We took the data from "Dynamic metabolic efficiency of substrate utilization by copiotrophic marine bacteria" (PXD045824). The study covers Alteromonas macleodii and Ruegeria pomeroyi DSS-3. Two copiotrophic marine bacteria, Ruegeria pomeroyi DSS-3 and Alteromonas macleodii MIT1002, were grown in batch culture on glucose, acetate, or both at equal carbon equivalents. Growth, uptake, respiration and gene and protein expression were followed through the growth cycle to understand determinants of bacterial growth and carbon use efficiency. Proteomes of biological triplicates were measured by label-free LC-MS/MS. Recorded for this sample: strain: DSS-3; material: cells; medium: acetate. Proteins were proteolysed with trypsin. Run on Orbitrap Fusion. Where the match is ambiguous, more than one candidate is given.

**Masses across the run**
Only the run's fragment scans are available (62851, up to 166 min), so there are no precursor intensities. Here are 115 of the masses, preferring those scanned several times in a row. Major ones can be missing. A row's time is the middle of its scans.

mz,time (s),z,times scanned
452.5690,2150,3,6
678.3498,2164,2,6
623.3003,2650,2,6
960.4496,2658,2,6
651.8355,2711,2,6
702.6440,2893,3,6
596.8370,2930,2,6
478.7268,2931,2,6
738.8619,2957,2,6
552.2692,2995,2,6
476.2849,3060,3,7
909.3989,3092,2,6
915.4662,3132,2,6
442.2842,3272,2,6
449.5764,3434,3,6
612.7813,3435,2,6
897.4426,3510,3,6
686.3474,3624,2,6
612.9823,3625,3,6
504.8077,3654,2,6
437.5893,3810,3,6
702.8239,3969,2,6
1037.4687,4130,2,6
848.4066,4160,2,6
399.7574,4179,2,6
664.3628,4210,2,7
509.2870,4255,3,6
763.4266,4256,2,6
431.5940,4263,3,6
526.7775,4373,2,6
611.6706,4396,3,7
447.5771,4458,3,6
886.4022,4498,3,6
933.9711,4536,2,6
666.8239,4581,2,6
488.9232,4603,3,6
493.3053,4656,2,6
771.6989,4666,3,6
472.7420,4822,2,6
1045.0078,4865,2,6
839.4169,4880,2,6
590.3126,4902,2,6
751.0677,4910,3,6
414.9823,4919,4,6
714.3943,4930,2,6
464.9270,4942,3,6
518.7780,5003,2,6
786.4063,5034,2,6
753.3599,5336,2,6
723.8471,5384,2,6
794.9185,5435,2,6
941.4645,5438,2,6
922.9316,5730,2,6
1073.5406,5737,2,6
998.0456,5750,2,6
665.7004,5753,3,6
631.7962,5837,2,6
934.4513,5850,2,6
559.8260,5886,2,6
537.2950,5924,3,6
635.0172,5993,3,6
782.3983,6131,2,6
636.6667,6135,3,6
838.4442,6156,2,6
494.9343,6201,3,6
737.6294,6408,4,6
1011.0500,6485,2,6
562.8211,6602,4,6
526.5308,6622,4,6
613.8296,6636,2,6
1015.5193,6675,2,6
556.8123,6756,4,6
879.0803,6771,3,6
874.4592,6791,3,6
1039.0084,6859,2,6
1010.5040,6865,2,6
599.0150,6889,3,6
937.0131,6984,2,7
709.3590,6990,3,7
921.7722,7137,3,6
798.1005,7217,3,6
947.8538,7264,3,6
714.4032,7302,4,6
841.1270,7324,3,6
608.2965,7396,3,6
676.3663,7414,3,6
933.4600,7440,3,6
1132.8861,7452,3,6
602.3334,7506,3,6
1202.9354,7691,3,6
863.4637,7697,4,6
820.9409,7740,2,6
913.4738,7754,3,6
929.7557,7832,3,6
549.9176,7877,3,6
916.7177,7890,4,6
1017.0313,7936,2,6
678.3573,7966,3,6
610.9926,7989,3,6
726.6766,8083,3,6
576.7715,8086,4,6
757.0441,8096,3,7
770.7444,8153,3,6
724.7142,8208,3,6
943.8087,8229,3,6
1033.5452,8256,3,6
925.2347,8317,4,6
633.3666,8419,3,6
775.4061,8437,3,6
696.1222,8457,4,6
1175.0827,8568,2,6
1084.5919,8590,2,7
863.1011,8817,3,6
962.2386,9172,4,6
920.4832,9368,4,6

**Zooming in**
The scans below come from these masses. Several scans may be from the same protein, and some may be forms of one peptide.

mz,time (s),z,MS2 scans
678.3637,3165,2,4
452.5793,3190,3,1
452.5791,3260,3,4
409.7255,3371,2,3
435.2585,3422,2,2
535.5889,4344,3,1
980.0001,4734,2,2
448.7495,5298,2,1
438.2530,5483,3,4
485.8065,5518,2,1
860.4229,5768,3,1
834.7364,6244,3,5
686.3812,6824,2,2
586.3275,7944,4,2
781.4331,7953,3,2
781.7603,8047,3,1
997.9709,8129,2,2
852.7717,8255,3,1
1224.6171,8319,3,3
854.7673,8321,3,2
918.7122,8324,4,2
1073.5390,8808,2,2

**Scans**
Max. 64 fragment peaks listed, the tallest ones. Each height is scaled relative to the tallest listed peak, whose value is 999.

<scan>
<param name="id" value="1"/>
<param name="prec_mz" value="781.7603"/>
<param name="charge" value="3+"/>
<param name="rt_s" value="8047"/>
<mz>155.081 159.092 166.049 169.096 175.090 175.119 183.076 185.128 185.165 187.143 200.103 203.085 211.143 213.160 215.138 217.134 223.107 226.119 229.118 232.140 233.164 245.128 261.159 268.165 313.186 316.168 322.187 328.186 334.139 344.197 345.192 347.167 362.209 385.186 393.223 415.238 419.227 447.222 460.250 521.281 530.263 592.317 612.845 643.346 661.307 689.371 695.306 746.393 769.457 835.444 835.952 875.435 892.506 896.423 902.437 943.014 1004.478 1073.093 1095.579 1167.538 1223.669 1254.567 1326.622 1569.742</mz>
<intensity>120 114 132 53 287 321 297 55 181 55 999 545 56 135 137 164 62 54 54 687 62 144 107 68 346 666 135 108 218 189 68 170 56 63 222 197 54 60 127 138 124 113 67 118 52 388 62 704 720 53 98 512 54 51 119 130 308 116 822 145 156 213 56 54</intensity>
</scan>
Peak labels:
- 175.119: y1+
- 232.140: y2+
- 347.167: y3+
- 769.457: y7+
- 1095.579: y10+
- 1223.669: y11+
- 835.444: y15++
- 200.103: b2+
- 313.186: b3+
- 460.250: b4+
- 183.076: b2-NH3+
- 328.186: int(VLN[+0.9840])
- 334.139: int(FDA)
- 344.197: int(LFT-H2O)
- 362.209: int(LFT)
- 447.222: int(IFDA)
- 835.952: y15++ isotope
Peptide candidates:
* AQLFTIFDALKPNDPIVLN[+0.9840]GR | 99%
From: Thioredoxin (SPO3423, Q5LMY9)

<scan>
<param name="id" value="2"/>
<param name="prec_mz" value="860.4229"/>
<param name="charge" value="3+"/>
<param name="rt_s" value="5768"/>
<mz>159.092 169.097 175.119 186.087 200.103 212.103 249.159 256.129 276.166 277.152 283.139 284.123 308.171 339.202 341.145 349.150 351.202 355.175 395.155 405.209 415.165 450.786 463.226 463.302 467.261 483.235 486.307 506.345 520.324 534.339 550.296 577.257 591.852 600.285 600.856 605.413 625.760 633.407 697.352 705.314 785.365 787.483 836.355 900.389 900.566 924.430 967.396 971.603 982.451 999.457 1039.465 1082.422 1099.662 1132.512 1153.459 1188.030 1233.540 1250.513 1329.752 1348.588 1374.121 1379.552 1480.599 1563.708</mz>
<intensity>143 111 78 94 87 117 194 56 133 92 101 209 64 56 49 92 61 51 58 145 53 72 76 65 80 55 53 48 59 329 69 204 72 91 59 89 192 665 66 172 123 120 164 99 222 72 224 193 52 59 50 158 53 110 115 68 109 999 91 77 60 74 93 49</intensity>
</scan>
Peak labels:
- 175.119: y1+
- 276.166: y2+
- 405.209: y3+
- 577.257: y5+
- 705.314: y6+
- 836.355: y7+
- 967.396: y8+
- 1082.422: y9+
- 1153.459: y10+
- 1250.513: y11+
- 625.760: y11++
- 1379.552: y12+
- 1480.599: y13+
- 463.302: b4+
- 534.339: b5+
- 633.407: b6+
- 787.483: b8+
- 900.566: b9+
- 450.786: b9++
- 971.603: b10+
- 486.307: b10++
- 1099.662: b11+
- 600.856: b12++
- 1329.752: b13+
- 591.852: b12-H2O++
- 506.345: a5+
- 605.413: a6+
- 169.097: int(PA)
- 186.087: int(QG)
- 200.103: int(AQ)
- 284.123: int(PAD)
- 308.171: int(HAV)
- 339.202: int(PGLA)
- 415.165: int(PADM)
- 467.261: int(PGLAQ)
Peptide candidates:
* VLLHAVPGLAQTEPADMMQGDETR | 99%
From: 2-dehydro-3-deoxygalactonokinase, putative (SPO0785, Q5LVB7)
Another precursor seems to contribute: IYGQFSPAWQSVDDGVQSKDSFVDNAHSNSR, charge 4, m/z 861.15; its peaks: b2+ 277.152, y4+ 463.226, y5+ 600.285, y7+ 785.365, y8+ 900.389, y9+ 999.457, y12+ 1348.588, y14+ 1563.708

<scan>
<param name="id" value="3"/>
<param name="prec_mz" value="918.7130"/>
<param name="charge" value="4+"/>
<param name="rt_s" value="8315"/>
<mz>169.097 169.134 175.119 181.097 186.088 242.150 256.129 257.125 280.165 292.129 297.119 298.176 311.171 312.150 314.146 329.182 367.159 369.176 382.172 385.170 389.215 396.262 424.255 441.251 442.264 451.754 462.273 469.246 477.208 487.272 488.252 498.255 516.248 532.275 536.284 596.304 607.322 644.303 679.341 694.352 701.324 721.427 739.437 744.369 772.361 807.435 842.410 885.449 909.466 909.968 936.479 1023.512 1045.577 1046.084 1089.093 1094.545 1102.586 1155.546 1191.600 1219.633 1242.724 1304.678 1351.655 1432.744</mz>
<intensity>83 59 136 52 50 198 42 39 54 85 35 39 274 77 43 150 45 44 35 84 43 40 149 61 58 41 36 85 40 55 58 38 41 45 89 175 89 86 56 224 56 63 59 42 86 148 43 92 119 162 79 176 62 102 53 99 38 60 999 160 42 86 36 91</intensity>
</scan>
Peak labels:
- 175.119: y1+
- 389.215: y3+
- 536.284: y4+
- 607.322: y5+
- 694.352: y6+
- 807.435: y7+
- 936.479: y8+
- 1023.512: y9+
- 1094.545: y10+
- 1191.600: y11+
- 596.304: y11++
- 1304.678: y12+
- 1432.744: y14+
- 242.150: b2+
- 329.182: b3+
- 442.264: b4+
- 739.437: b7+
- 311.171: b3-H2O+
- 424.255: b4-H2O+
- 721.427: b7-H2O+
- 1102.586: b10-H2O+
- 169.097: int(PA)
- 186.088: int(QG)
- 256.129: int(PAS)
- 257.125: int(QGA)
- 280.165: int(SIP-H2O)
- 292.129: int(YQ)
- 298.176: int(SIP)
- 314.146: int(QGQ)
- 369.176: int(PVDG)
- 385.170: int(PASE)
- 477.208: int(YQGQ)
- 498.255: int(PASEI)
- 516.248: int(PVDGF)
- 532.275: int(PTVYA)
- 644.303: int(PVDGFQ)
- 679.341: int(PTVYAF)
Peptide candidates:
* IQSIPTVYAFYQGQPVDGFQGALPASEISAFVDR | 90%
From: Thioredoxin (SPO3423, Q5LMY9)

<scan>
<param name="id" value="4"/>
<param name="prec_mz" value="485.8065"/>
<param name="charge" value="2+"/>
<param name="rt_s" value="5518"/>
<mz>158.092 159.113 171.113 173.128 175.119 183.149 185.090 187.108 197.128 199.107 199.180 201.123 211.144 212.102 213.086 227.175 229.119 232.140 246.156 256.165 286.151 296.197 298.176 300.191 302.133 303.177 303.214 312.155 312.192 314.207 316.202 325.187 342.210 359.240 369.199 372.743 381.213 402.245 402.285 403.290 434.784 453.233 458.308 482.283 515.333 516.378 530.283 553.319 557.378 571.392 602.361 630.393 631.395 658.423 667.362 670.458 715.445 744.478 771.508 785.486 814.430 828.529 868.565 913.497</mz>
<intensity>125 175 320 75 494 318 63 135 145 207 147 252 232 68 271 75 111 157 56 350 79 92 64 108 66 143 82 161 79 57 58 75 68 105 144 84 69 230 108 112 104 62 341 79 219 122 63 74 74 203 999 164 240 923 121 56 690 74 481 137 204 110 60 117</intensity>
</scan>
Peak labels:
- 175.119: y1+
- 246.156: y2+
- 359.240: y3+
- 458.308: y4+
- 571.392: y5+
- 658.423: y6+
- 771.508: y7+
- 868.565: y8+
- 434.784: y8++
- 199.107: b2+
- 312.192: b3+
- 158.092: y1-NH3+
- 342.210: y3-NH3+
- 381.213: b4-H2O+
- 171.113: a2+
- 296.197: int(LSI-H2O)
- 298.176: int(PLS)
- 300.191: int(SIV)
- 314.207: int(LSI)
Peptide candidates:
* TPLSIVLAR via the M+1 peak | 55%
* AAILSLVAGR | 35%
The evidence is split between these peptides.
From: Outer membrane lipoprotein carrier protein LolA, putative (SPO3415, Q5LMZ7), if the peptide is right
Another precursor seems to contribute: ASAPDVVFNALHGR, charge 3, m/z 485.26; its peaks: y2+ 232.140, y3+ 369.199, y4+ 482.283, y5+ 553.319, y6+ 667.362, y7+ 814.430, y8+ 913.497

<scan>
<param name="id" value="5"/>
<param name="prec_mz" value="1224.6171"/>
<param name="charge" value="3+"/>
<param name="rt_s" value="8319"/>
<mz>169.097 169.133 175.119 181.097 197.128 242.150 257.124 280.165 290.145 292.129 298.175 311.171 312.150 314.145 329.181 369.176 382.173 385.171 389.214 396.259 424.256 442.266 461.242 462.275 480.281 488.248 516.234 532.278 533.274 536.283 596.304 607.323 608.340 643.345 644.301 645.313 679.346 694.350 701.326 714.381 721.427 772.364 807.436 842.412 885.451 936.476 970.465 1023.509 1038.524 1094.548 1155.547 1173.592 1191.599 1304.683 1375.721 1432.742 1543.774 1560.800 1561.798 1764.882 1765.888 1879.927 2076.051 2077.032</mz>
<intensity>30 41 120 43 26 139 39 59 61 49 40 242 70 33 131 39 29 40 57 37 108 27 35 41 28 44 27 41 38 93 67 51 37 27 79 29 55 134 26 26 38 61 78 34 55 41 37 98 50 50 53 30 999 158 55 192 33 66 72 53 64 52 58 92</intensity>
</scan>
Same neutral mass as scan 3, in a different charge state and at about the same time. Shared peaks include scan 3's y7+, y8+, y9+, y10+, y11+, y11++, y12+ and y14+.
Peak labels:
- 175.119: y1+
- 290.145: y2+
- 389.214: y3+
- 536.283: y4+
- 607.323: y5+
- 694.350: y6+
- 807.436: y7+
- 936.476: y8+
- 1023.509: y9+
- 1094.548: y10+
- 1191.599: y11+
- 596.304: y11++
- 1304.683: y12+
- 1375.721: y13+
- 1432.742: y14+
- 1560.800: y15+
- 1764.882: y17+
- 1879.927: y18+
- 2076.051: y20+
- 1038.524: y20++
- 242.150: b2+
- 329.181: b3+
- 442.266: b4+
- 1173.592: y11-H2O+
- 1543.774: y15-NH3+
- 311.171: b3-H2O+
- 424.256: b4-H2O+
- 721.427: b7-H2O+
- 169.097: int(PA)
- 169.133: int(PV-CO)
- 197.128: int(PV)
- 257.124: int(QGA)
- 280.165: int(SIP-H2O)
- 292.129: int(YQ)
- 298.175: int(SIP)
- 314.145: int(QGQ)
- 369.176: int(PVDG)
- 382.173: int(YAF)
- 385.171: int(PASE)
- 461.242: int(PTVY)
- 532.278: int(PTVYA)
- 644.301: int(PVDGFQ)
- 679.346: int(PTVYAF)
- 1561.798: y15+ isotope
- 1765.888: y17+ isotope
Peptide candidates:
* IQSIPTVYAFYQGQPVDGFQGALPASEISAFVDR | 99%
From: Thioredoxin (SPO3423, Q5LMY9)

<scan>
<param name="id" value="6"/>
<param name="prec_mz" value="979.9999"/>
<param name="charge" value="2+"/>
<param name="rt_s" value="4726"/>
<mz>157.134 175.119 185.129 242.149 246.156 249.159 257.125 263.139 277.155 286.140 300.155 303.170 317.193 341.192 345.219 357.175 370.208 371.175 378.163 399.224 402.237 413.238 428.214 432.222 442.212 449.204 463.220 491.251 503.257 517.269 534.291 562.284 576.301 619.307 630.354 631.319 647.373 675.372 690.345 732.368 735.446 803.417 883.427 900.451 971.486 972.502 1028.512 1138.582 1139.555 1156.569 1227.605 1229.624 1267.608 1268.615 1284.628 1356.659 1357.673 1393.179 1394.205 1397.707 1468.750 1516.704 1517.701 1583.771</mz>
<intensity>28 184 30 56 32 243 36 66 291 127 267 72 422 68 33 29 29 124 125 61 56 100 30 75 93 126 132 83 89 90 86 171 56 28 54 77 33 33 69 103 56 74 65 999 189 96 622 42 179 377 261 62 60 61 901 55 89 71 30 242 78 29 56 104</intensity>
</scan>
Peak labels:
- 175.119: y1+
- 246.156: y2+
- 317.193: y3+
- 432.222: y4+
- 503.257: y5+
- 631.319: y6+
- 732.368: y7+
- 900.451: y9+
- 971.486: y10+
- 1028.512: y11+
- 1156.569: y12+
- 1227.605: y13+
- 1284.628: y14+
- 1397.707: y15+
- 1468.750: y16+
- 1583.771: y17+
- 277.155: b2+
- 491.251: b4+
- 562.284: b5+
- 675.372: b6+
- 803.417: b8+
- 883.427: y9-NH3+
- 1267.608: y14-NH3+
- 690.345: y15-H2O++
- 1138.582: b12-H2O+
- 249.159: a2+
- 534.291: a5+
- 647.373: a6+
- 157.134: int(AL-CO)
- 185.129: int(AL)
- 242.149: int(ALG)
- 257.125: int(GAQ)
- 263.139: int(YV)
- 286.140: int(VDA)
- 300.155: int(DAL)
- 357.175: int(DALG)
- 370.208: int(LGAQ)
- 378.163: int(YVD)
- 399.224: int(VDAL)
- 449.204: int(YVDA)
- 1268.615: y14-NH3+ isotope
Peptide candidates:
* LYVDALGAQGAPATQADAAR | 99%
From: 2-dehydro-3-deoxygalactonokinase, putative (SPO0785, Q5LVB7)

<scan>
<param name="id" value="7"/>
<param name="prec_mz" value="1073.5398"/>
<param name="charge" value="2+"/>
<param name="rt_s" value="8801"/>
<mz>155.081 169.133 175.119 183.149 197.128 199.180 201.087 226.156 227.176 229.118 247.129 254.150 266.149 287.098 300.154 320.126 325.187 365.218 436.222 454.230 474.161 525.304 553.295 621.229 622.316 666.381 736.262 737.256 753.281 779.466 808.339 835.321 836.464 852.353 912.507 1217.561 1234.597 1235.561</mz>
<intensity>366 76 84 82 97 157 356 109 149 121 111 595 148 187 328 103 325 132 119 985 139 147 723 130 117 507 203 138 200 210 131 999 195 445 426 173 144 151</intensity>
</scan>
Peak labels: no assignments
Peptide candidates: no reliable match

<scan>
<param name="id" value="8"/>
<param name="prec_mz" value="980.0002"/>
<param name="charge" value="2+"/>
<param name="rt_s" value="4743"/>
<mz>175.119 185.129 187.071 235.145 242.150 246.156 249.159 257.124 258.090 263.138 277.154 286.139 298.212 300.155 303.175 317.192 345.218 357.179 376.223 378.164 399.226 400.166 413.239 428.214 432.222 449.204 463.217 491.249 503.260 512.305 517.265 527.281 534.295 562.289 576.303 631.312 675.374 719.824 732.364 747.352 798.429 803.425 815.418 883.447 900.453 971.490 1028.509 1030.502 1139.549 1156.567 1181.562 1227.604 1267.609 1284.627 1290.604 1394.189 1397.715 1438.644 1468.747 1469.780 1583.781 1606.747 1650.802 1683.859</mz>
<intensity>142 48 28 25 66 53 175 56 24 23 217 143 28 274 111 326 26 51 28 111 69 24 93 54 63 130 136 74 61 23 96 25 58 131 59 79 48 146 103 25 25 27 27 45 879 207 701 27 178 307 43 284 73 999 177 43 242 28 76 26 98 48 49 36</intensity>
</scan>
Same precursor as scan 6 and at about the same time. Recurring here: that scan's y10+, y11+, y12+, y13+, y14+, y15+, y16+ and y17+.
Peak labels:
- 175.119: y1+
- 246.156: y2+
- 317.192: y3+
- 432.222: y4+
- 503.260: y5+
- 631.312: y6+
- 732.364: y7+
- 900.453: y9+
- 971.490: y10+
- 1028.509: y11+
- 1156.567: y12+
- 1227.604: y13+
- 1284.627: y14+
- 1397.715: y15+
- 1468.747: y16+
- 1583.781: y17+
- 277.154: b2+
- 376.223: b3+
- 491.249: b4+
- 562.289: b5+
- 675.374: b6+
- 803.425: b8+
- 1139.549: y12-NH3+
- 1267.609: y14-NH3+
- 249.159: a2+
- 534.295: a5+
- 185.129: int(AL)
- 187.071: int(DA)
- 235.145: int(YV-CO)
- 242.150: int(ALG)
- 257.124: int(GAQ)
- 263.138: int(YV)
- 286.139: int(VDA)
- 300.155: int(DAL)
- 357.179: int(DALG)
- 378.164: int(YVD)
- 399.226: int(VDAL)
- 449.204: int(YVDA)
Peptide candidates:
* LYVDALGAQGAPATQADAAR | 99%
From: 2-dehydro-3-deoxygalactonokinase, putative (SPO0785, Q5LVB7)

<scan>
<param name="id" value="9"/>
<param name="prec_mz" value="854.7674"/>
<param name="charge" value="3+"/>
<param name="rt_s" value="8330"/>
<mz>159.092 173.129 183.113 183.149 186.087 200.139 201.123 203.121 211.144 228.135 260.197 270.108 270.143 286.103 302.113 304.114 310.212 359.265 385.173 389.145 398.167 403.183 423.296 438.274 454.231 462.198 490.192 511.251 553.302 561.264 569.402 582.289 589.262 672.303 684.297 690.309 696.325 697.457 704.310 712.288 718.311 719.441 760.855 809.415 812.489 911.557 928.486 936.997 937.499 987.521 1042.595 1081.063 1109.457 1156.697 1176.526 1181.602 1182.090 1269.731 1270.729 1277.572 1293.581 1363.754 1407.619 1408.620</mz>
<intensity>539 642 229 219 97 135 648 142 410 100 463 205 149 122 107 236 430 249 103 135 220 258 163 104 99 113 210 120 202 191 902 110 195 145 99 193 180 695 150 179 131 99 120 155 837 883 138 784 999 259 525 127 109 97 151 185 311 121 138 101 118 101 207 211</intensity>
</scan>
Peak labels:
- 260.197: y2+
- 359.265: y3+
- 569.402: y5+
- 697.457: y7+
- 812.489: y8+
- 911.557: y9+
- 1042.595: y10+
- 1269.731: y12+
- 936.997: y18++
- 987.521: y19++
- 201.123: b2+
- 403.183: b4+
- 589.262: b5+
- 690.309: b6+
- 1109.457: b10+
- 1293.581: b12+
- 1407.619: b13+
- 928.486: y18-NH3++
- 183.113: b2-H2O+
- 270.143: b3-H2O+
- 385.173: b4-H2O+
- 672.303: b6-H2O+
- 173.129: a2+
- 561.264: a5+
- 183.149: int(PL-CO)
- 186.087: int(AN)
- 200.139: int(NL-CO)
- 211.144: int(PL)
- 228.135: int(NL)
- 286.103: int(TSD-H2O)
- 302.113: int(DW)
- 304.114: int(TSD)
- 310.212: int(PLV)
- 389.145: int(SDW)
- 423.296: int(PLVL)
- 490.192: int(TSDW)
- 159.092: immonium W
- 937.499: y18++ isotope
- 1270.729: y12+ isotope
- 1408.620: b13+ isotope
Peptide candidates:
* VTSDWTPGDQLANLMVDGAPLVLK with a sodium ion in place of a proton (+21.982 Da); the site is not settled | 90%
From: Propionyl-CoA carboxylase alpha chain (pccA, Q5LUF3)

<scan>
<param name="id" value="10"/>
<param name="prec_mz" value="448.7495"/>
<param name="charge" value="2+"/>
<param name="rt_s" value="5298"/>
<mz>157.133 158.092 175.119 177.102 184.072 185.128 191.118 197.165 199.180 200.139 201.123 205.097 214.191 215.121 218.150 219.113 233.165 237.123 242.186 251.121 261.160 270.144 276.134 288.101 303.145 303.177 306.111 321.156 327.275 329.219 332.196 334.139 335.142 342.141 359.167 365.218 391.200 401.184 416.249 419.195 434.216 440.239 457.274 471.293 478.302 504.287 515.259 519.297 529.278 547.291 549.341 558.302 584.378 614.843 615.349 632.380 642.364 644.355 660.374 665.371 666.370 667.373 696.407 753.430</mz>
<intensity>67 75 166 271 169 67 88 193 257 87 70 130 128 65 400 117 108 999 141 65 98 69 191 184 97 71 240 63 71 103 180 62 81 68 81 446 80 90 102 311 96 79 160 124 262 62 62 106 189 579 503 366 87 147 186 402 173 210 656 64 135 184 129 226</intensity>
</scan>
Peak labels:
- 237.123: y2+
- 242.186: b2+
- 329.219: b3+
- 416.249: b4+
- 547.291: b5+
- 660.374: b6+
- 219.113: y2-H2O+
- 332.196: y3-H2O+
- 529.278: b5-H2O+
- 642.364: b6-H2O+
- 214.191: a2+
- 519.297: a5+
- 632.380: a6+
- 440.239: prec-NH3++
- 288.101: int(SSM-H2O)
- 306.111: int(SSM)
- 419.195: int(LSSM)
Peptide candidates:
* KLSSMIFA | 99%
From: Thioredoxin (SPO3423, Q5LMY9)
Another precursor seems to contribute: GSGFAIFAK, charge 2, m/z 449.24; its peaks: y2+ 218.150, y3+ 365.218, y4+ 478.302, y5+ 549.341, y6+ 696.407, y7+ 753.430

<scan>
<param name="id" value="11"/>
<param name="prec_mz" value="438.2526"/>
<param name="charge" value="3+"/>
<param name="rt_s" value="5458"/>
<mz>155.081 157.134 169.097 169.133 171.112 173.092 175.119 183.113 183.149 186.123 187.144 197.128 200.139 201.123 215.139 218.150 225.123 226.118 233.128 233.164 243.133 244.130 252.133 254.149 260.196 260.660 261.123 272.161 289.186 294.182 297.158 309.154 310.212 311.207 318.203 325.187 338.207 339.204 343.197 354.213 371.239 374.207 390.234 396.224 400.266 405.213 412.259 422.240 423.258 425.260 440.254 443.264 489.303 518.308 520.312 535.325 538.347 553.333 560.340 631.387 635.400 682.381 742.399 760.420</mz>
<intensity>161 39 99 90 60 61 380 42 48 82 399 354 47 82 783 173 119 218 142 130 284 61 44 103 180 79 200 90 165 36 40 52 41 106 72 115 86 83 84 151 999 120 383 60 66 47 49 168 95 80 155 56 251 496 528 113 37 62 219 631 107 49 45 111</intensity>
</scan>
Peak labels:
- 218.150: y2+
- 289.186: y3+
- 390.234: y4+
- 489.303: y5+
- 560.340: y6+
- 760.420: y8+
- 215.139: b2+
- 272.161: b3+
- 440.254: b5+
- 553.333: b6+
- 682.381: b7+
- 200.139: y2-H2O+
- 201.123: y2-NH3+
- 197.128: b2-H2O+
- 254.149: b3-H2O+
- 422.240: b5-H2O+
- 535.325: b6-H2O+
- 187.144: a2+
- 155.081: int(GP)
- 169.097: int(PA)
- 171.112: int(LG)
- 173.092: int(TA)
- 225.123: int(LE-H2O)
- 226.118: int(GPA)
- 243.133: int(LE)
- 244.130: int(TAA)
- 339.204: int(LGPA)
- 343.197: int(AAVT)
Peptide candidates:
* TLGPALEAAVTAAK | 99%
From: Thioredoxin (SPO3423, Q5LMY9)

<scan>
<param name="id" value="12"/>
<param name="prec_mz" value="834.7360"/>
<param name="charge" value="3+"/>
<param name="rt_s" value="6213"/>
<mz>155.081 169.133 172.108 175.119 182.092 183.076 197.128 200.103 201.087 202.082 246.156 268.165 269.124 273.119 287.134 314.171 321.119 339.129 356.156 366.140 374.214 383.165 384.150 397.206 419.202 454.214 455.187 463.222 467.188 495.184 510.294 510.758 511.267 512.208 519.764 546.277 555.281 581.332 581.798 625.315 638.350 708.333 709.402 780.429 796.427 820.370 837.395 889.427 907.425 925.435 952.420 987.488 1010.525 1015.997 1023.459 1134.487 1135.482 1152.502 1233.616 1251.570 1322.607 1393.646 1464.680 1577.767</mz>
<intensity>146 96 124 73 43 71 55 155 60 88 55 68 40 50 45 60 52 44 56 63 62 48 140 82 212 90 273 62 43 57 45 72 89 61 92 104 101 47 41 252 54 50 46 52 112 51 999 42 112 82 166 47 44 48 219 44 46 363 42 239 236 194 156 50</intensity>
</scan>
Peak labels:
- 175.119: y1+
- 246.156: y2+
- 374.214: y3+
- 625.315: y5+
- 837.395: y7+
- 419.202: y7++
- 952.420: y8+
- 1023.459: y9+
- 1152.502: y10+
- 1251.570: y11+
- 1322.607: y12+
- 1393.646: y13+
- 1464.680: y14+
- 1577.767: y15+
- 889.427: y17++
- 987.488: y19++
- 1015.997: y20++
- 200.103: b2+
- 287.134: b3+
- 925.435: b10+
- 820.370: y7-NH3+
- 1134.487: y10-H2O+
- 1135.482: y10-NH3+
- 182.092: b2-H2O+
- 183.076: b2-NH3+
- 269.124: b3-H2O+
- 383.165: b4-H2O+
- 384.150: b4-NH3+
- 455.187: b5-NH3+
- 512.208: b6-NH3+
- 708.333: b8-NH3+
- 907.425: b10-H2O+
- 1233.616: b14-H2O+
- 172.108: a2+
- 155.081: int(GP)
- 169.133: int(PV-CO)
- 197.128: int(PV)
- 201.087: int(AE)
- 202.082: int(SN)
- 268.165: int(PVA)
- 273.119: int(ASN)
- 314.171: int(AEL)
- 397.206: int(PVAE)
- 510.294: int(PVAEL)
- 581.332: int(PVAELA)
Peptide candidates:
* QASNAGPVAELAAAVEADPDNHQAR | 99%
From: Thioredoxin (SPO3423, Q5LMY9)

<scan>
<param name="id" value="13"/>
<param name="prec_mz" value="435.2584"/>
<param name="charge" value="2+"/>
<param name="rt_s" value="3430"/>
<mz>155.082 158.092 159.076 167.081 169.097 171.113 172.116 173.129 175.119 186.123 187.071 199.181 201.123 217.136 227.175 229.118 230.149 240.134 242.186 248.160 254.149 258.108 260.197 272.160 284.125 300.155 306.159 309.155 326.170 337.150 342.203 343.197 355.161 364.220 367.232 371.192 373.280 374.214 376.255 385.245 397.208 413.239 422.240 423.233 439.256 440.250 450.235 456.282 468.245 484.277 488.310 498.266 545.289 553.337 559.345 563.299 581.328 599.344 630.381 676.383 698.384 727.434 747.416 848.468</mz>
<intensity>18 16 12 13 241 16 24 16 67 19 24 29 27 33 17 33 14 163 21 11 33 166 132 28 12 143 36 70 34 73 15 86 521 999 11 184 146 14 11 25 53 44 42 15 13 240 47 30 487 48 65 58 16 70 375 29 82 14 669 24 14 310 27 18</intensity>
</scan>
Peak labels:
- 260.197: y2+
- 373.280: y3+
- 488.310: y4+
- 559.345: y5+
- 630.381: y6+
- 727.434: y7+
- 364.220: y7++
- 240.134: b3+
- 242.186: y2-H2O+
- 159.076: int(AD-CO)
- 169.097: int(AP)
- 187.071: int(AD)
- 199.181: int(LI-CO)
- 201.123: int(DL-CO)
- 227.175: int(LI)
- 229.118: int(DL)
- 258.108: int(AAD)
- 300.155: int(ADL)
- 342.203: int(DLI)
- 355.161: int(PAAD)
- 371.192: int(AADL)
- 413.239: int(ADLI)
- 468.245: int(PAADL)
- 581.328: int(PAADLI)
Peptide candidates:
* AAPAADLIK | 99%
From: Thioredoxin (SPO3423, Q5LMY9)

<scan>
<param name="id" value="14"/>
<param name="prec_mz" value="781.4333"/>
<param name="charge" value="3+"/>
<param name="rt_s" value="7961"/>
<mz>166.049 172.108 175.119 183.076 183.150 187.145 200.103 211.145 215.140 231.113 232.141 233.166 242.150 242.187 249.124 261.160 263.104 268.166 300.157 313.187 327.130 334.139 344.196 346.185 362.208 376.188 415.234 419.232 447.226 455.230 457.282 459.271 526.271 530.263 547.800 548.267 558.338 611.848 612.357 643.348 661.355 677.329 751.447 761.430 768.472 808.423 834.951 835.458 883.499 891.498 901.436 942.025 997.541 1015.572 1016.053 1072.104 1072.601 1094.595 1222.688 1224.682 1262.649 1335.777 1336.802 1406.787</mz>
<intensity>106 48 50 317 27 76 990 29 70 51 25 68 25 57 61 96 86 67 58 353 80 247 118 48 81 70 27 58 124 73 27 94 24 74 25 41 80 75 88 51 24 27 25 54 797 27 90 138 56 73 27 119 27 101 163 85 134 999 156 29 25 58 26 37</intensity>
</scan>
Compared with scan 1, the neutral mass is about 0.98 Da lighter. Recurring here: that scan's b2+, b3+, y1+ and y2+. Shifted by that mass, divided by the ion's charge: scan 1's y3+ to 346.185, y7+ to 768.472, y10+ to 1094.595, y11+ to 1222.688, y15++ to 834.951.
Peak labels:
- 175.119: y1+
- 232.141: y2+
- 346.185: y3+
- 459.271: y4+
- 558.338: y5+
- 768.472: y7+
- 883.499: y8+
- 997.541: y9+
- 1094.595: y10+
- 547.800: y10++
- 1222.688: y11+
- 611.848: y11++
- 1335.777: y12+
- 761.430: y14++
- 834.951: y15++
- 891.498: y16++
- 942.025: y17++
- 1015.572: y18++
- 1072.104: y19++
- 200.103: b2+
- 313.187: b3+
- 751.447: y7-NH3+
- 183.076: b2-NH3+
- 172.108: a2+
- 183.150: int(PI-CO)
- 187.145: int(TI-CO)
- 211.145: int(PI)
- 215.140: int(TI)
- 231.113: int(FT-H2O)
- 233.166: int(LF-CO)
- 242.150: int(QL)
- 242.187: int(LK)
- 249.124: int(FT)
- 261.160: int(LF)
- 263.104: int(FD)
- 300.157: int(DAL)
- 327.130: int(PND)
- 334.139: int(FDA)
- 344.196: int(LFT-H2O)
- 362.208: int(LFT)
- 376.188: int(IFD)
- 447.226: int(IFDA)
- 835.458: y15++ isotope
- 1072.601: y19++ isotope
Peptide candidates:
* AQLFTIFDALKPNDPIVLNGR | 99%
From: Thioredoxin (SPO3423, Q5LMY9)

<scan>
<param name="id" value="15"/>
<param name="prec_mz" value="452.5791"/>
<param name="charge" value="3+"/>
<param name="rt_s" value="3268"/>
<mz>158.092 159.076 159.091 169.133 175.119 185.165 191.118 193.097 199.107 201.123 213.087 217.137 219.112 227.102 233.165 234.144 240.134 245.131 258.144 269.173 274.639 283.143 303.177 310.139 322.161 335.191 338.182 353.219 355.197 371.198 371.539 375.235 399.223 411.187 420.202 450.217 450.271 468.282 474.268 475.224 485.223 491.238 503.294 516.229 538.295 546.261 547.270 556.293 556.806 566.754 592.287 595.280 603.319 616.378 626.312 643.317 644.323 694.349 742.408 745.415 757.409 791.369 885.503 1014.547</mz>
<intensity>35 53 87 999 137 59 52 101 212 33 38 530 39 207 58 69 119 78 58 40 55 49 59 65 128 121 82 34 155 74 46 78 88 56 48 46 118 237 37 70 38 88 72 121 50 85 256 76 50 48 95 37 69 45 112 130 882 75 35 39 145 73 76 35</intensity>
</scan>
Peak labels:
- 234.144: y2+
- 335.191: y3+
- 450.217: y4+
- 547.270: y5+
- 644.323: y6+
- 757.409: y7+
- 885.503: y8+
- 1014.547: y9+
- 245.131: b2+
- 626.312: y6-H2O+
- 217.137: a2+
- 310.139: int(PPD)
- 355.197: int(PEK)
- 411.187: int(PPDT)
- 468.282: int(PEKL)
Peptide candidates:
* LMPEKLPPDTSK | 99%
From: Propionyl-CoA carboxylase alpha chain (pccA, Q5LUF3)

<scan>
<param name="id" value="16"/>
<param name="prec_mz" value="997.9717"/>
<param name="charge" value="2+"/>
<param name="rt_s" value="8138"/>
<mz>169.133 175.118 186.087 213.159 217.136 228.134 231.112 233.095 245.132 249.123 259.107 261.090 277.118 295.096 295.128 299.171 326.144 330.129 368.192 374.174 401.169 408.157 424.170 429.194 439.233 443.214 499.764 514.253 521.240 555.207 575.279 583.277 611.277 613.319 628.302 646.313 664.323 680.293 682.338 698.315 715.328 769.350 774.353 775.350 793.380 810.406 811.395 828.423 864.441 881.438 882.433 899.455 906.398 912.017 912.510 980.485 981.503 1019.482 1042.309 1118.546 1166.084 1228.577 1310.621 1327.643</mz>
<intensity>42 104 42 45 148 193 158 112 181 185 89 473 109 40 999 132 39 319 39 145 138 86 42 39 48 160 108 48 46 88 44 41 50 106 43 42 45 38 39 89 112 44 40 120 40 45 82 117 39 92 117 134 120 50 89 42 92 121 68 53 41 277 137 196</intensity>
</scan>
Peak labels:
- 295.128: y2+
- 424.170: y3+
- 555.207: y4+
- 228.134: b2+
- 299.171: b3+
- 628.302: b7+
- 715.328: b8+
- 828.423: b9+
- 899.455: b10+
- 1228.577: b13+
- 1327.643: b14+
- 277.118: y2-H2O+
- 368.192: b4-H2O+
- 439.233: b5-H2O+
- 611.277: b7-NH3+
- 698.315: b8-NH3+
- 810.406: b9-H2O+
- 811.395: b9-NH3+
- 881.438: b10-H2O+
- 882.433: b10-NH3+
- 981.503: b11-NH3+
- 1310.621: b14-NH3+
- 186.087: int(NA)
- 213.159: int(VI)
- 217.136: int(IM-CO)
- 233.095: int(ME-CO)
- 245.132: int(IM)
- 261.090: int(ME)
- 330.129: int(VDD)
- 374.174: int(IME)
- 408.157: int(MEF)
- 429.194: int(VDDV)
- 443.214: int(DDVI)
- 521.240: int(IMEF)
Peptide candidates:
* INASAGNSLAVDDVIMEFE | 98%
From: Propionyl-CoA carboxylase alpha chain (pccA, Q5LUF3)

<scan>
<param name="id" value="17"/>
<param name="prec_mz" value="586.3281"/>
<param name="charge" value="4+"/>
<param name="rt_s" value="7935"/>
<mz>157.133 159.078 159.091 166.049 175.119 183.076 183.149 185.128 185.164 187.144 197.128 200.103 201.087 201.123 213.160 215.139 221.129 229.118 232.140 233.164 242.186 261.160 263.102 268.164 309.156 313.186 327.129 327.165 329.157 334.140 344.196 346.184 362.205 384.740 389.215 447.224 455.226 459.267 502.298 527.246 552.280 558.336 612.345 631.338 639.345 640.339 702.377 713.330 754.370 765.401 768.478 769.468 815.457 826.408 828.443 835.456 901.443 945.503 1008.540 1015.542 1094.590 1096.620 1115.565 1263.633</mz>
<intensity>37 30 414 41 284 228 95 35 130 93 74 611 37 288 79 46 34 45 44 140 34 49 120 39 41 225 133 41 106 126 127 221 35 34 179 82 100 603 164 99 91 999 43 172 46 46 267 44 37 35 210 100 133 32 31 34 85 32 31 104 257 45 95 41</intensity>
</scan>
Same neutral mass as scan 14, at another charge and at about the same time. The peaks in common include scan 14's b3+, y1+, y2+, y3+, y4+, y5+, y7+ and y10+.
Peak labels:
- 175.119: y1+
- 232.140: y2+
- 346.184: y3+
- 459.267: y4+
- 558.336: y5+
- 768.478: y7+
- 384.740: y7++
- 1094.590: y10+
- 200.103: b2+
- 313.186: b3+
- 329.157: y3-NH3+
- 183.076: b2-NH3+
- 157.133: int(AL-CO)
- 185.128: int(AL)
- 185.164: int(IV-CO)
- 187.144: int(TI-CO)
- 197.128: int(TI-H2O)
- 213.160: int(IV)
- 215.139: int(TI)
- 233.164: int(LF-CO)
- 242.186: int(LK)
- 261.160: int(LF)
- 263.102: int(FD)
- 327.129: int(PND)
- 334.140: int(FDA)
- 344.196: int(LFT-H2O)
- 362.205: int(LFT)
- 447.224: int(IFDA)
- 455.226: int(KPND)
Peptide candidates:
* AQLFTIFDALKPNDPIVLNGR | 90%
From: Thioredoxin (SPO3423, Q5LMY9)

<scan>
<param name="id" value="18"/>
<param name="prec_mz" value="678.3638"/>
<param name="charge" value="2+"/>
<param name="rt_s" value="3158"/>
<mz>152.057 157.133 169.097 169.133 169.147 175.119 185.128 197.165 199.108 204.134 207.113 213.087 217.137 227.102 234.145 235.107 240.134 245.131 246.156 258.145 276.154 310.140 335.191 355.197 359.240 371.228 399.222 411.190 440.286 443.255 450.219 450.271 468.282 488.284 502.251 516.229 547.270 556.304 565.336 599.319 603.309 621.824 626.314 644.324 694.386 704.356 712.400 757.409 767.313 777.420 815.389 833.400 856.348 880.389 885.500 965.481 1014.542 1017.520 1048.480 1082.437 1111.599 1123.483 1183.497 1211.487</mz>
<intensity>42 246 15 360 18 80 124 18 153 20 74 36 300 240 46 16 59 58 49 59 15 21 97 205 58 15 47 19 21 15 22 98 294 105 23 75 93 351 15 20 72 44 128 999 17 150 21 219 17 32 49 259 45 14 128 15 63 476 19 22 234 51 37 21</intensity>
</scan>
The same neutral mass as scan 15, in a different charge state, but 2 min earlier. The peaks in common include scan 15's y2+, y3+, y4+, y5+, y6+, y7+, y8+ and y9+.
Peak labels:
- 234.145: y2+
- 335.191: y3+
- 450.219: y4+
- 547.270: y5+
- 644.324: y6+
- 757.409: y7+
- 885.500: y8+
- 443.255: y8++
- 1014.542: y9+
- 1111.599: y10+
- 556.304: y10++
- 621.824: y11++
- 245.131: b2+
- 599.319: b5+
- 712.400: b6+
- 626.314: y6-H2O+
- 694.386: b6-H2O+
- 217.137: a2+
- 199.108: int(PE-CO)
- 213.087: int(PD)
- 227.102: int(PE)
- 240.134: int(EK-H2O)
- 258.145: int(EK)
- 310.140: int(PPD)
- 355.197: int(PEK)
- 371.228: int(EKL)
- 468.282: int(PEKL)
- 565.336: int(PEKLP)
Peptide candidates:
* LMPEKLPPDTSK | 99%
From: Propionyl-CoA carboxylase alpha chain (pccA, Q5LUF3)

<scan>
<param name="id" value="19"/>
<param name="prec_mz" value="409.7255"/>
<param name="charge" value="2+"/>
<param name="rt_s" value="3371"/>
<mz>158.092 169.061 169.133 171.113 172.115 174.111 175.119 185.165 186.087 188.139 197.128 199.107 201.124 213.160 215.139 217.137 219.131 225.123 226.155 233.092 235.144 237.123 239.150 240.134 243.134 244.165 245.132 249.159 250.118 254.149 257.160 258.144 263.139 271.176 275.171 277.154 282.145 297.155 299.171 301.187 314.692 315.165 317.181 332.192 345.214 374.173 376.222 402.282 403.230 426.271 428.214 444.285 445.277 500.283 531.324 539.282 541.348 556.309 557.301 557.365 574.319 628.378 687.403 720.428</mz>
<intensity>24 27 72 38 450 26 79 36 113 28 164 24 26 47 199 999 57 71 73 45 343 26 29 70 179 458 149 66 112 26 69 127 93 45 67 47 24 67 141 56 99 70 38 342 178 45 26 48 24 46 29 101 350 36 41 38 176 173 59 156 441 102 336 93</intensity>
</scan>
Peak labels:
- 275.171: y2+
- 332.192: y3+
- 445.277: y4+
- 574.319: y5+
- 687.403: y6+
- 245.132: b2+
- 374.173: b3+
- 257.160: y2-H2O+
- 258.144: y2-NH3+
- 315.165: y3-NH3+
- 556.309: y5-H2O+
- 217.137: a2+
- 158.092: int(GQ-CO)
- 171.113: int(LG)
- 186.087: int(GQ)
- 215.139: int(LE-CO)
- 225.123: int(LE-H2O)
- 243.134: int(LE)
- 299.171: int(LGQ)
- 428.214: int(ELGQ)
Peptide candidates:
* MLELGQK | 99%
From: Thioredoxin (SPO3423, Q5LMY9)
Another precursor seems to contribute: VYIVTPK, charge 2, m/z 410.25; its peaks: y2+ 244.165, b2+ 263.139, y3+ 345.214, b3+ 376.222, y5+ 557.365, y6+ 720.428

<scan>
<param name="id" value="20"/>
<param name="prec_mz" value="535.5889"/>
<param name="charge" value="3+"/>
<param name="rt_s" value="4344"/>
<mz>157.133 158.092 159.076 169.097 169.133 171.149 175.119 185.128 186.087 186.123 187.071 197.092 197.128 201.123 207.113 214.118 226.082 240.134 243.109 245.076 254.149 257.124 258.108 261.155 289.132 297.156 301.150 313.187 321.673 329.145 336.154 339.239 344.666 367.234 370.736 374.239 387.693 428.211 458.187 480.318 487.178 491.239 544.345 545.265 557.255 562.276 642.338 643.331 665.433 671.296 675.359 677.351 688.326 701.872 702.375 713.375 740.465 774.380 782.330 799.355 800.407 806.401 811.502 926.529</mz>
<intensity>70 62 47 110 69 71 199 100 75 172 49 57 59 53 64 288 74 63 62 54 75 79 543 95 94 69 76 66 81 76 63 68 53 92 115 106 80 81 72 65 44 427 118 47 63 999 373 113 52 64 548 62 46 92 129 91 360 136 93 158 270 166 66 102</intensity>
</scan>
Peak labels:
- 175.119: y1+
- 491.239: y4+
- 562.276: y5+
- 675.359: y6+
- 806.401: y7+
- 214.118: b2+
- 313.187: b3+
- 428.211: b4+
- 557.255: b5+
- 671.296: b6+
- 799.355: b7+
- 158.092: y1-NH3+
- 289.132: y2-NH3+
- 197.092: b2-NH3+
- 782.330: b7-NH3+
- 186.123: a2+
- 157.133: int(IA-CO)
- 185.128: int(IA)
- 186.087: int(GQ)
- 243.109: int(NQ)
- 245.076: int(DE)
- 257.124: int(AGQ)
- 458.187: int(NVDE)
- 487.178: int(DENQ)
Peptide candidates:
* VNVDENQMIAGQMR | 99%
From: Thioredoxin (SPO3423, Q5LMY9)
Another precursor seems to contribute: AADAPVGLLGKG, charge 2, m/z 534.81; its peaks: b3+ 258.108, y3+ 261.155, b4+ 329.145, y4+ 374.239, y6+ 544.345, y8+ 740.465, y9+ 811.502, y10+ 926.529

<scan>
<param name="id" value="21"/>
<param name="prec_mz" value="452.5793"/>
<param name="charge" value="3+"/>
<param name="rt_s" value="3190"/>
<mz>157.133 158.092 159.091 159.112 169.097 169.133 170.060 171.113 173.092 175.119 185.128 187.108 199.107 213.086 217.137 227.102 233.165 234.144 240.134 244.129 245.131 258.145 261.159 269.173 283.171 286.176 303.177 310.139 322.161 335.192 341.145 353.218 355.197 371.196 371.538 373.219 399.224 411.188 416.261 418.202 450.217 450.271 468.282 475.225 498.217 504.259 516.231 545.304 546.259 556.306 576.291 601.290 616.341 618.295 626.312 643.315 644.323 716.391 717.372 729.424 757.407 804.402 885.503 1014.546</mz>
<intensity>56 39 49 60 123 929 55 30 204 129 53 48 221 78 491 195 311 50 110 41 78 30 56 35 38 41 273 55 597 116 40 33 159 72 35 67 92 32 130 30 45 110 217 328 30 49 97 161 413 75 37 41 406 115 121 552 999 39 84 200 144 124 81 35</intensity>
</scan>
Same precursor as scan 15. The peaks in common include scan 15's b2+, y2+, y3+, y4+, y6+, y7+, y8+ and y9+.
Peak labels:
- 234.144: y2+
- 335.192: y3+
- 450.217: y4+
- 644.323: y6+
- 757.407: y7+
- 885.503: y8+
- 1014.546: y9+
- 556.306: y10++
- 245.131: b2+
- 626.312: y6-H2O+
- 217.137: a2+
- 310.139: int(PPD)
- 355.197: int(PEK)
- 411.188: int(PPDT)
- 468.282: int(PEKL)
- 498.217: int(PPDTS)
Peptide candidates:
* LMPEKLPPDTSK | 99%
From: Propionyl-CoA carboxylase alpha chain (pccA, Q5LUF3)

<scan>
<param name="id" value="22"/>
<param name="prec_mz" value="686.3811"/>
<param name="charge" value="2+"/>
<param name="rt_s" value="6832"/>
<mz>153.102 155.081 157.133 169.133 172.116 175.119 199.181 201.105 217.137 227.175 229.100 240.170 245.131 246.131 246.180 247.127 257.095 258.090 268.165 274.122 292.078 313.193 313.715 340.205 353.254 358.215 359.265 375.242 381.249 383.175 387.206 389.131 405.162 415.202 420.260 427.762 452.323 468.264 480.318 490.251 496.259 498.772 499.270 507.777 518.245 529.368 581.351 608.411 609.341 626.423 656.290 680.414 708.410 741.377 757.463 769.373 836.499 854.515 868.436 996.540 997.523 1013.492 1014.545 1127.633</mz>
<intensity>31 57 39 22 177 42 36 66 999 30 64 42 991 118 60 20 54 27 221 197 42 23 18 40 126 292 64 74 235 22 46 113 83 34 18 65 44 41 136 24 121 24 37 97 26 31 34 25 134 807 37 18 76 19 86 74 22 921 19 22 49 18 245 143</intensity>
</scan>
Peak labels:
- 246.180: y2+
- 359.265: y3+
- 529.368: y5+
- 626.423: y6+
- 313.715: y6++
- 757.463: y7+
- 854.515: y8+
- 427.762: y8++
- 1014.545: y9+
- 507.777: y9++
- 1127.633: y10+
- 245.131: b2+
- 358.215: b3+
- 518.245: b4+
- 1013.492: b9+
- 997.523: y9-NH3+
- 340.205: b3-H2O+
- 217.137: a2+
- 490.251: a4+
- 155.081: int(PG)
- 199.181: int(LL-CO)
- 201.105: int(PM-CO)
- 227.175: int(LL)
- 229.100: int(PM)
- 258.090: int(C[+57.0215]P)
- 268.165: int(PGL)
- 274.122: int(LC[+57.0215])
- 381.249: int(PGLI)
- 383.175: int(PMPG)
- 387.206: int(LLC[+57.0215])
- 389.131: int(C[+57.0215]PM)
- 480.318: int(PGLIV)
- 496.259: int(PMPGL)
- 609.341: int(PMPGLI)
Peptide candidates:
* MLLC[+57.0215]PMPGLIVK | 99%
From: Propionyl-CoA carboxylase alpha chain (pccA, Q5LUF3)

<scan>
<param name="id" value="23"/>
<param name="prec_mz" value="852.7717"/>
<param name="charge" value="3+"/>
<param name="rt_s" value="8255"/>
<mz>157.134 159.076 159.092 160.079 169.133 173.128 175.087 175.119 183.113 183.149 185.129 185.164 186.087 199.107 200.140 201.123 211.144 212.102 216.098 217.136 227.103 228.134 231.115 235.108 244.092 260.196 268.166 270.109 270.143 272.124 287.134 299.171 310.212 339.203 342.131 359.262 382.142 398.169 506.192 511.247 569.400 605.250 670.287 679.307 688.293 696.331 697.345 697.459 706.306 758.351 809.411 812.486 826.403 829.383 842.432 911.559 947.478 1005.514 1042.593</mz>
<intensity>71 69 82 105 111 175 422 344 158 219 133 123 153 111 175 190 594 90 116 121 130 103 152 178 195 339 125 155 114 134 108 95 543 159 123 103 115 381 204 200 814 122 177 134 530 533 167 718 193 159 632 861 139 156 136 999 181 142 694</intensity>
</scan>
Compared with scan 9, the neutral mass is about 5.99 Da lighter. The peaks in common include that scan's b2+, y2+, y3+, y5+, y7+, y8+, y9+ and y10+.
Peak labels:
- 260.196: y2+
- 359.262: y3+
- 569.400: y5+
- 697.459: y7+
- 812.486: y8+
- 911.559: y9+
- 1042.593: y10+
- 201.123: b2+
- 605.250: b5+
- 706.306: b6+
- 183.113: b2-H2O+
- 270.143: b3-H2O+
- 688.293: b6-H2O+
- 173.128: a2+
- 157.134: int(LA-CO)
- 183.149: int(PL-CO)
- 185.129: int(LA)
- 186.087: int(AN)
- 199.107: int(TP)
- 200.140: int(NL-CO)
- 211.144: int(PL)
- 216.098: int(DQ-CO)
- 228.134: int(NL)
- 231.115: int(MV)
- 244.092: int(DQ)
- 270.109: int(PGD)
- 272.124: int(VDG)
- 299.171: int(LAN)
- 310.212: int(PLV)
- 339.203: int(GAPL)
- 398.169: int(PGDQ)
- 511.247: int(PGDQL)
- 159.092: immonium W
Peptide candidates:
* VTSDW[+15.9949]TPGDQLANLMVDGAPLVLK | 90%
From: Propionyl-CoA carboxylase alpha chain (pccA, Q5LUF3)

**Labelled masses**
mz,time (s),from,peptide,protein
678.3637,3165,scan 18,LMPEKLPPDTSK,pccA
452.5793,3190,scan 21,LMPEKLPPDTSK,pccA
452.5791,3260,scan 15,LMPEKLPPDTSK,pccA
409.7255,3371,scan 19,MLELGQK,Thioredoxin (Q5LMY9)
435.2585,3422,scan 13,AAPAADLIK,Thioredoxin (Q5LMY9)
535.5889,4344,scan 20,VNVDENQMIAGQMR,Thioredoxin (Q5LMY9)
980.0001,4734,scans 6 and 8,LYVDALGAQGAPATQADAAR,"2-dehydro-3-deoxygalactonokinase, putative (Q5LVB7)"
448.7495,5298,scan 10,KLSSMIFA,Thioredoxin (Q5LMY9)
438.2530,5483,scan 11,TLGPALEAAVTAAK,Thioredoxin (Q5LMY9)
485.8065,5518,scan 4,TPLSIVLAR via the M+1 peak (uncertain),"Outer membrane lipoprotein carrier protein LolA, putative (Q5LMZ7), if the peptide is right"
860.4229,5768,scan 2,VLLHAVPGLAQTEPADMMQGDETR,"2-dehydro-3-deoxygalactonokinase, putative (Q5LVB7)"
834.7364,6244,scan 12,QASNAGPVAELAAAVEADPDNHQAR,Thioredoxin (Q5LMY9)
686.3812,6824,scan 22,MLLC[+57.0215]PMPGLIVK,pccA
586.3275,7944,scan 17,AQLFTIFDALKPNDPIVLNGR,Thioredoxin (Q5LMY9)
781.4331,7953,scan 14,AQLFTIFDALKPNDPIVLNGR,Thioredoxin (Q5LMY9)
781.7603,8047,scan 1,AQLFTIFDALKPNDPIVLN[+0.9840]GR,Thioredoxin (Q5LMY9)
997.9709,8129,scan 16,INASAGNSLAVDDVIMEFE,pccA
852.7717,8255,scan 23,VTSDW[+15.9949]TPGDQLANLMVDGAPLVLK,pccA
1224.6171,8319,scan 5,IQSIPTVYAFYQGQPVDGFQGALPASEISAFVDR,Thioredoxin (Q5LMY9)
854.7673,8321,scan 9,VTSDWTPGDQLANLMVDGAPLVLK + a sodium ion in place of a proton (+21.982 Da) (site open),pccA
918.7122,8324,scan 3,IQSIPTVYAFYQGQPVDGFQGALPASEISAFVDR,Thioredoxin (Q5LMY9)
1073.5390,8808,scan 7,unassigned,-

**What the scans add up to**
- Scans 1, 3, 5, 10, 11, 12, 13, 14, 17, 19 and 20: 8 peptides of Thioredoxin (SPO3423, Q5LMY9). These scans cover residues 1-16, 50-63, 71-118, 214-238, 275-295 and 297-304 of its 304 residues.
- Scans 2, 6 and 8: 2 peptides of 2-dehydro-3-deoxygalactonokinase, putative (SPO0785, Q5LVB7). These scans cover residues 89-112 and 250-269 of its 284 residues.
- Scans 9, 15, 16, 18, 21, 22 and 23: 4 peptides of Propionyl-CoA carboxylase alpha chain (pccA, Q5LUF3). These scans cover residues 547-570, 602-625 and 663-681 of its 681 residues.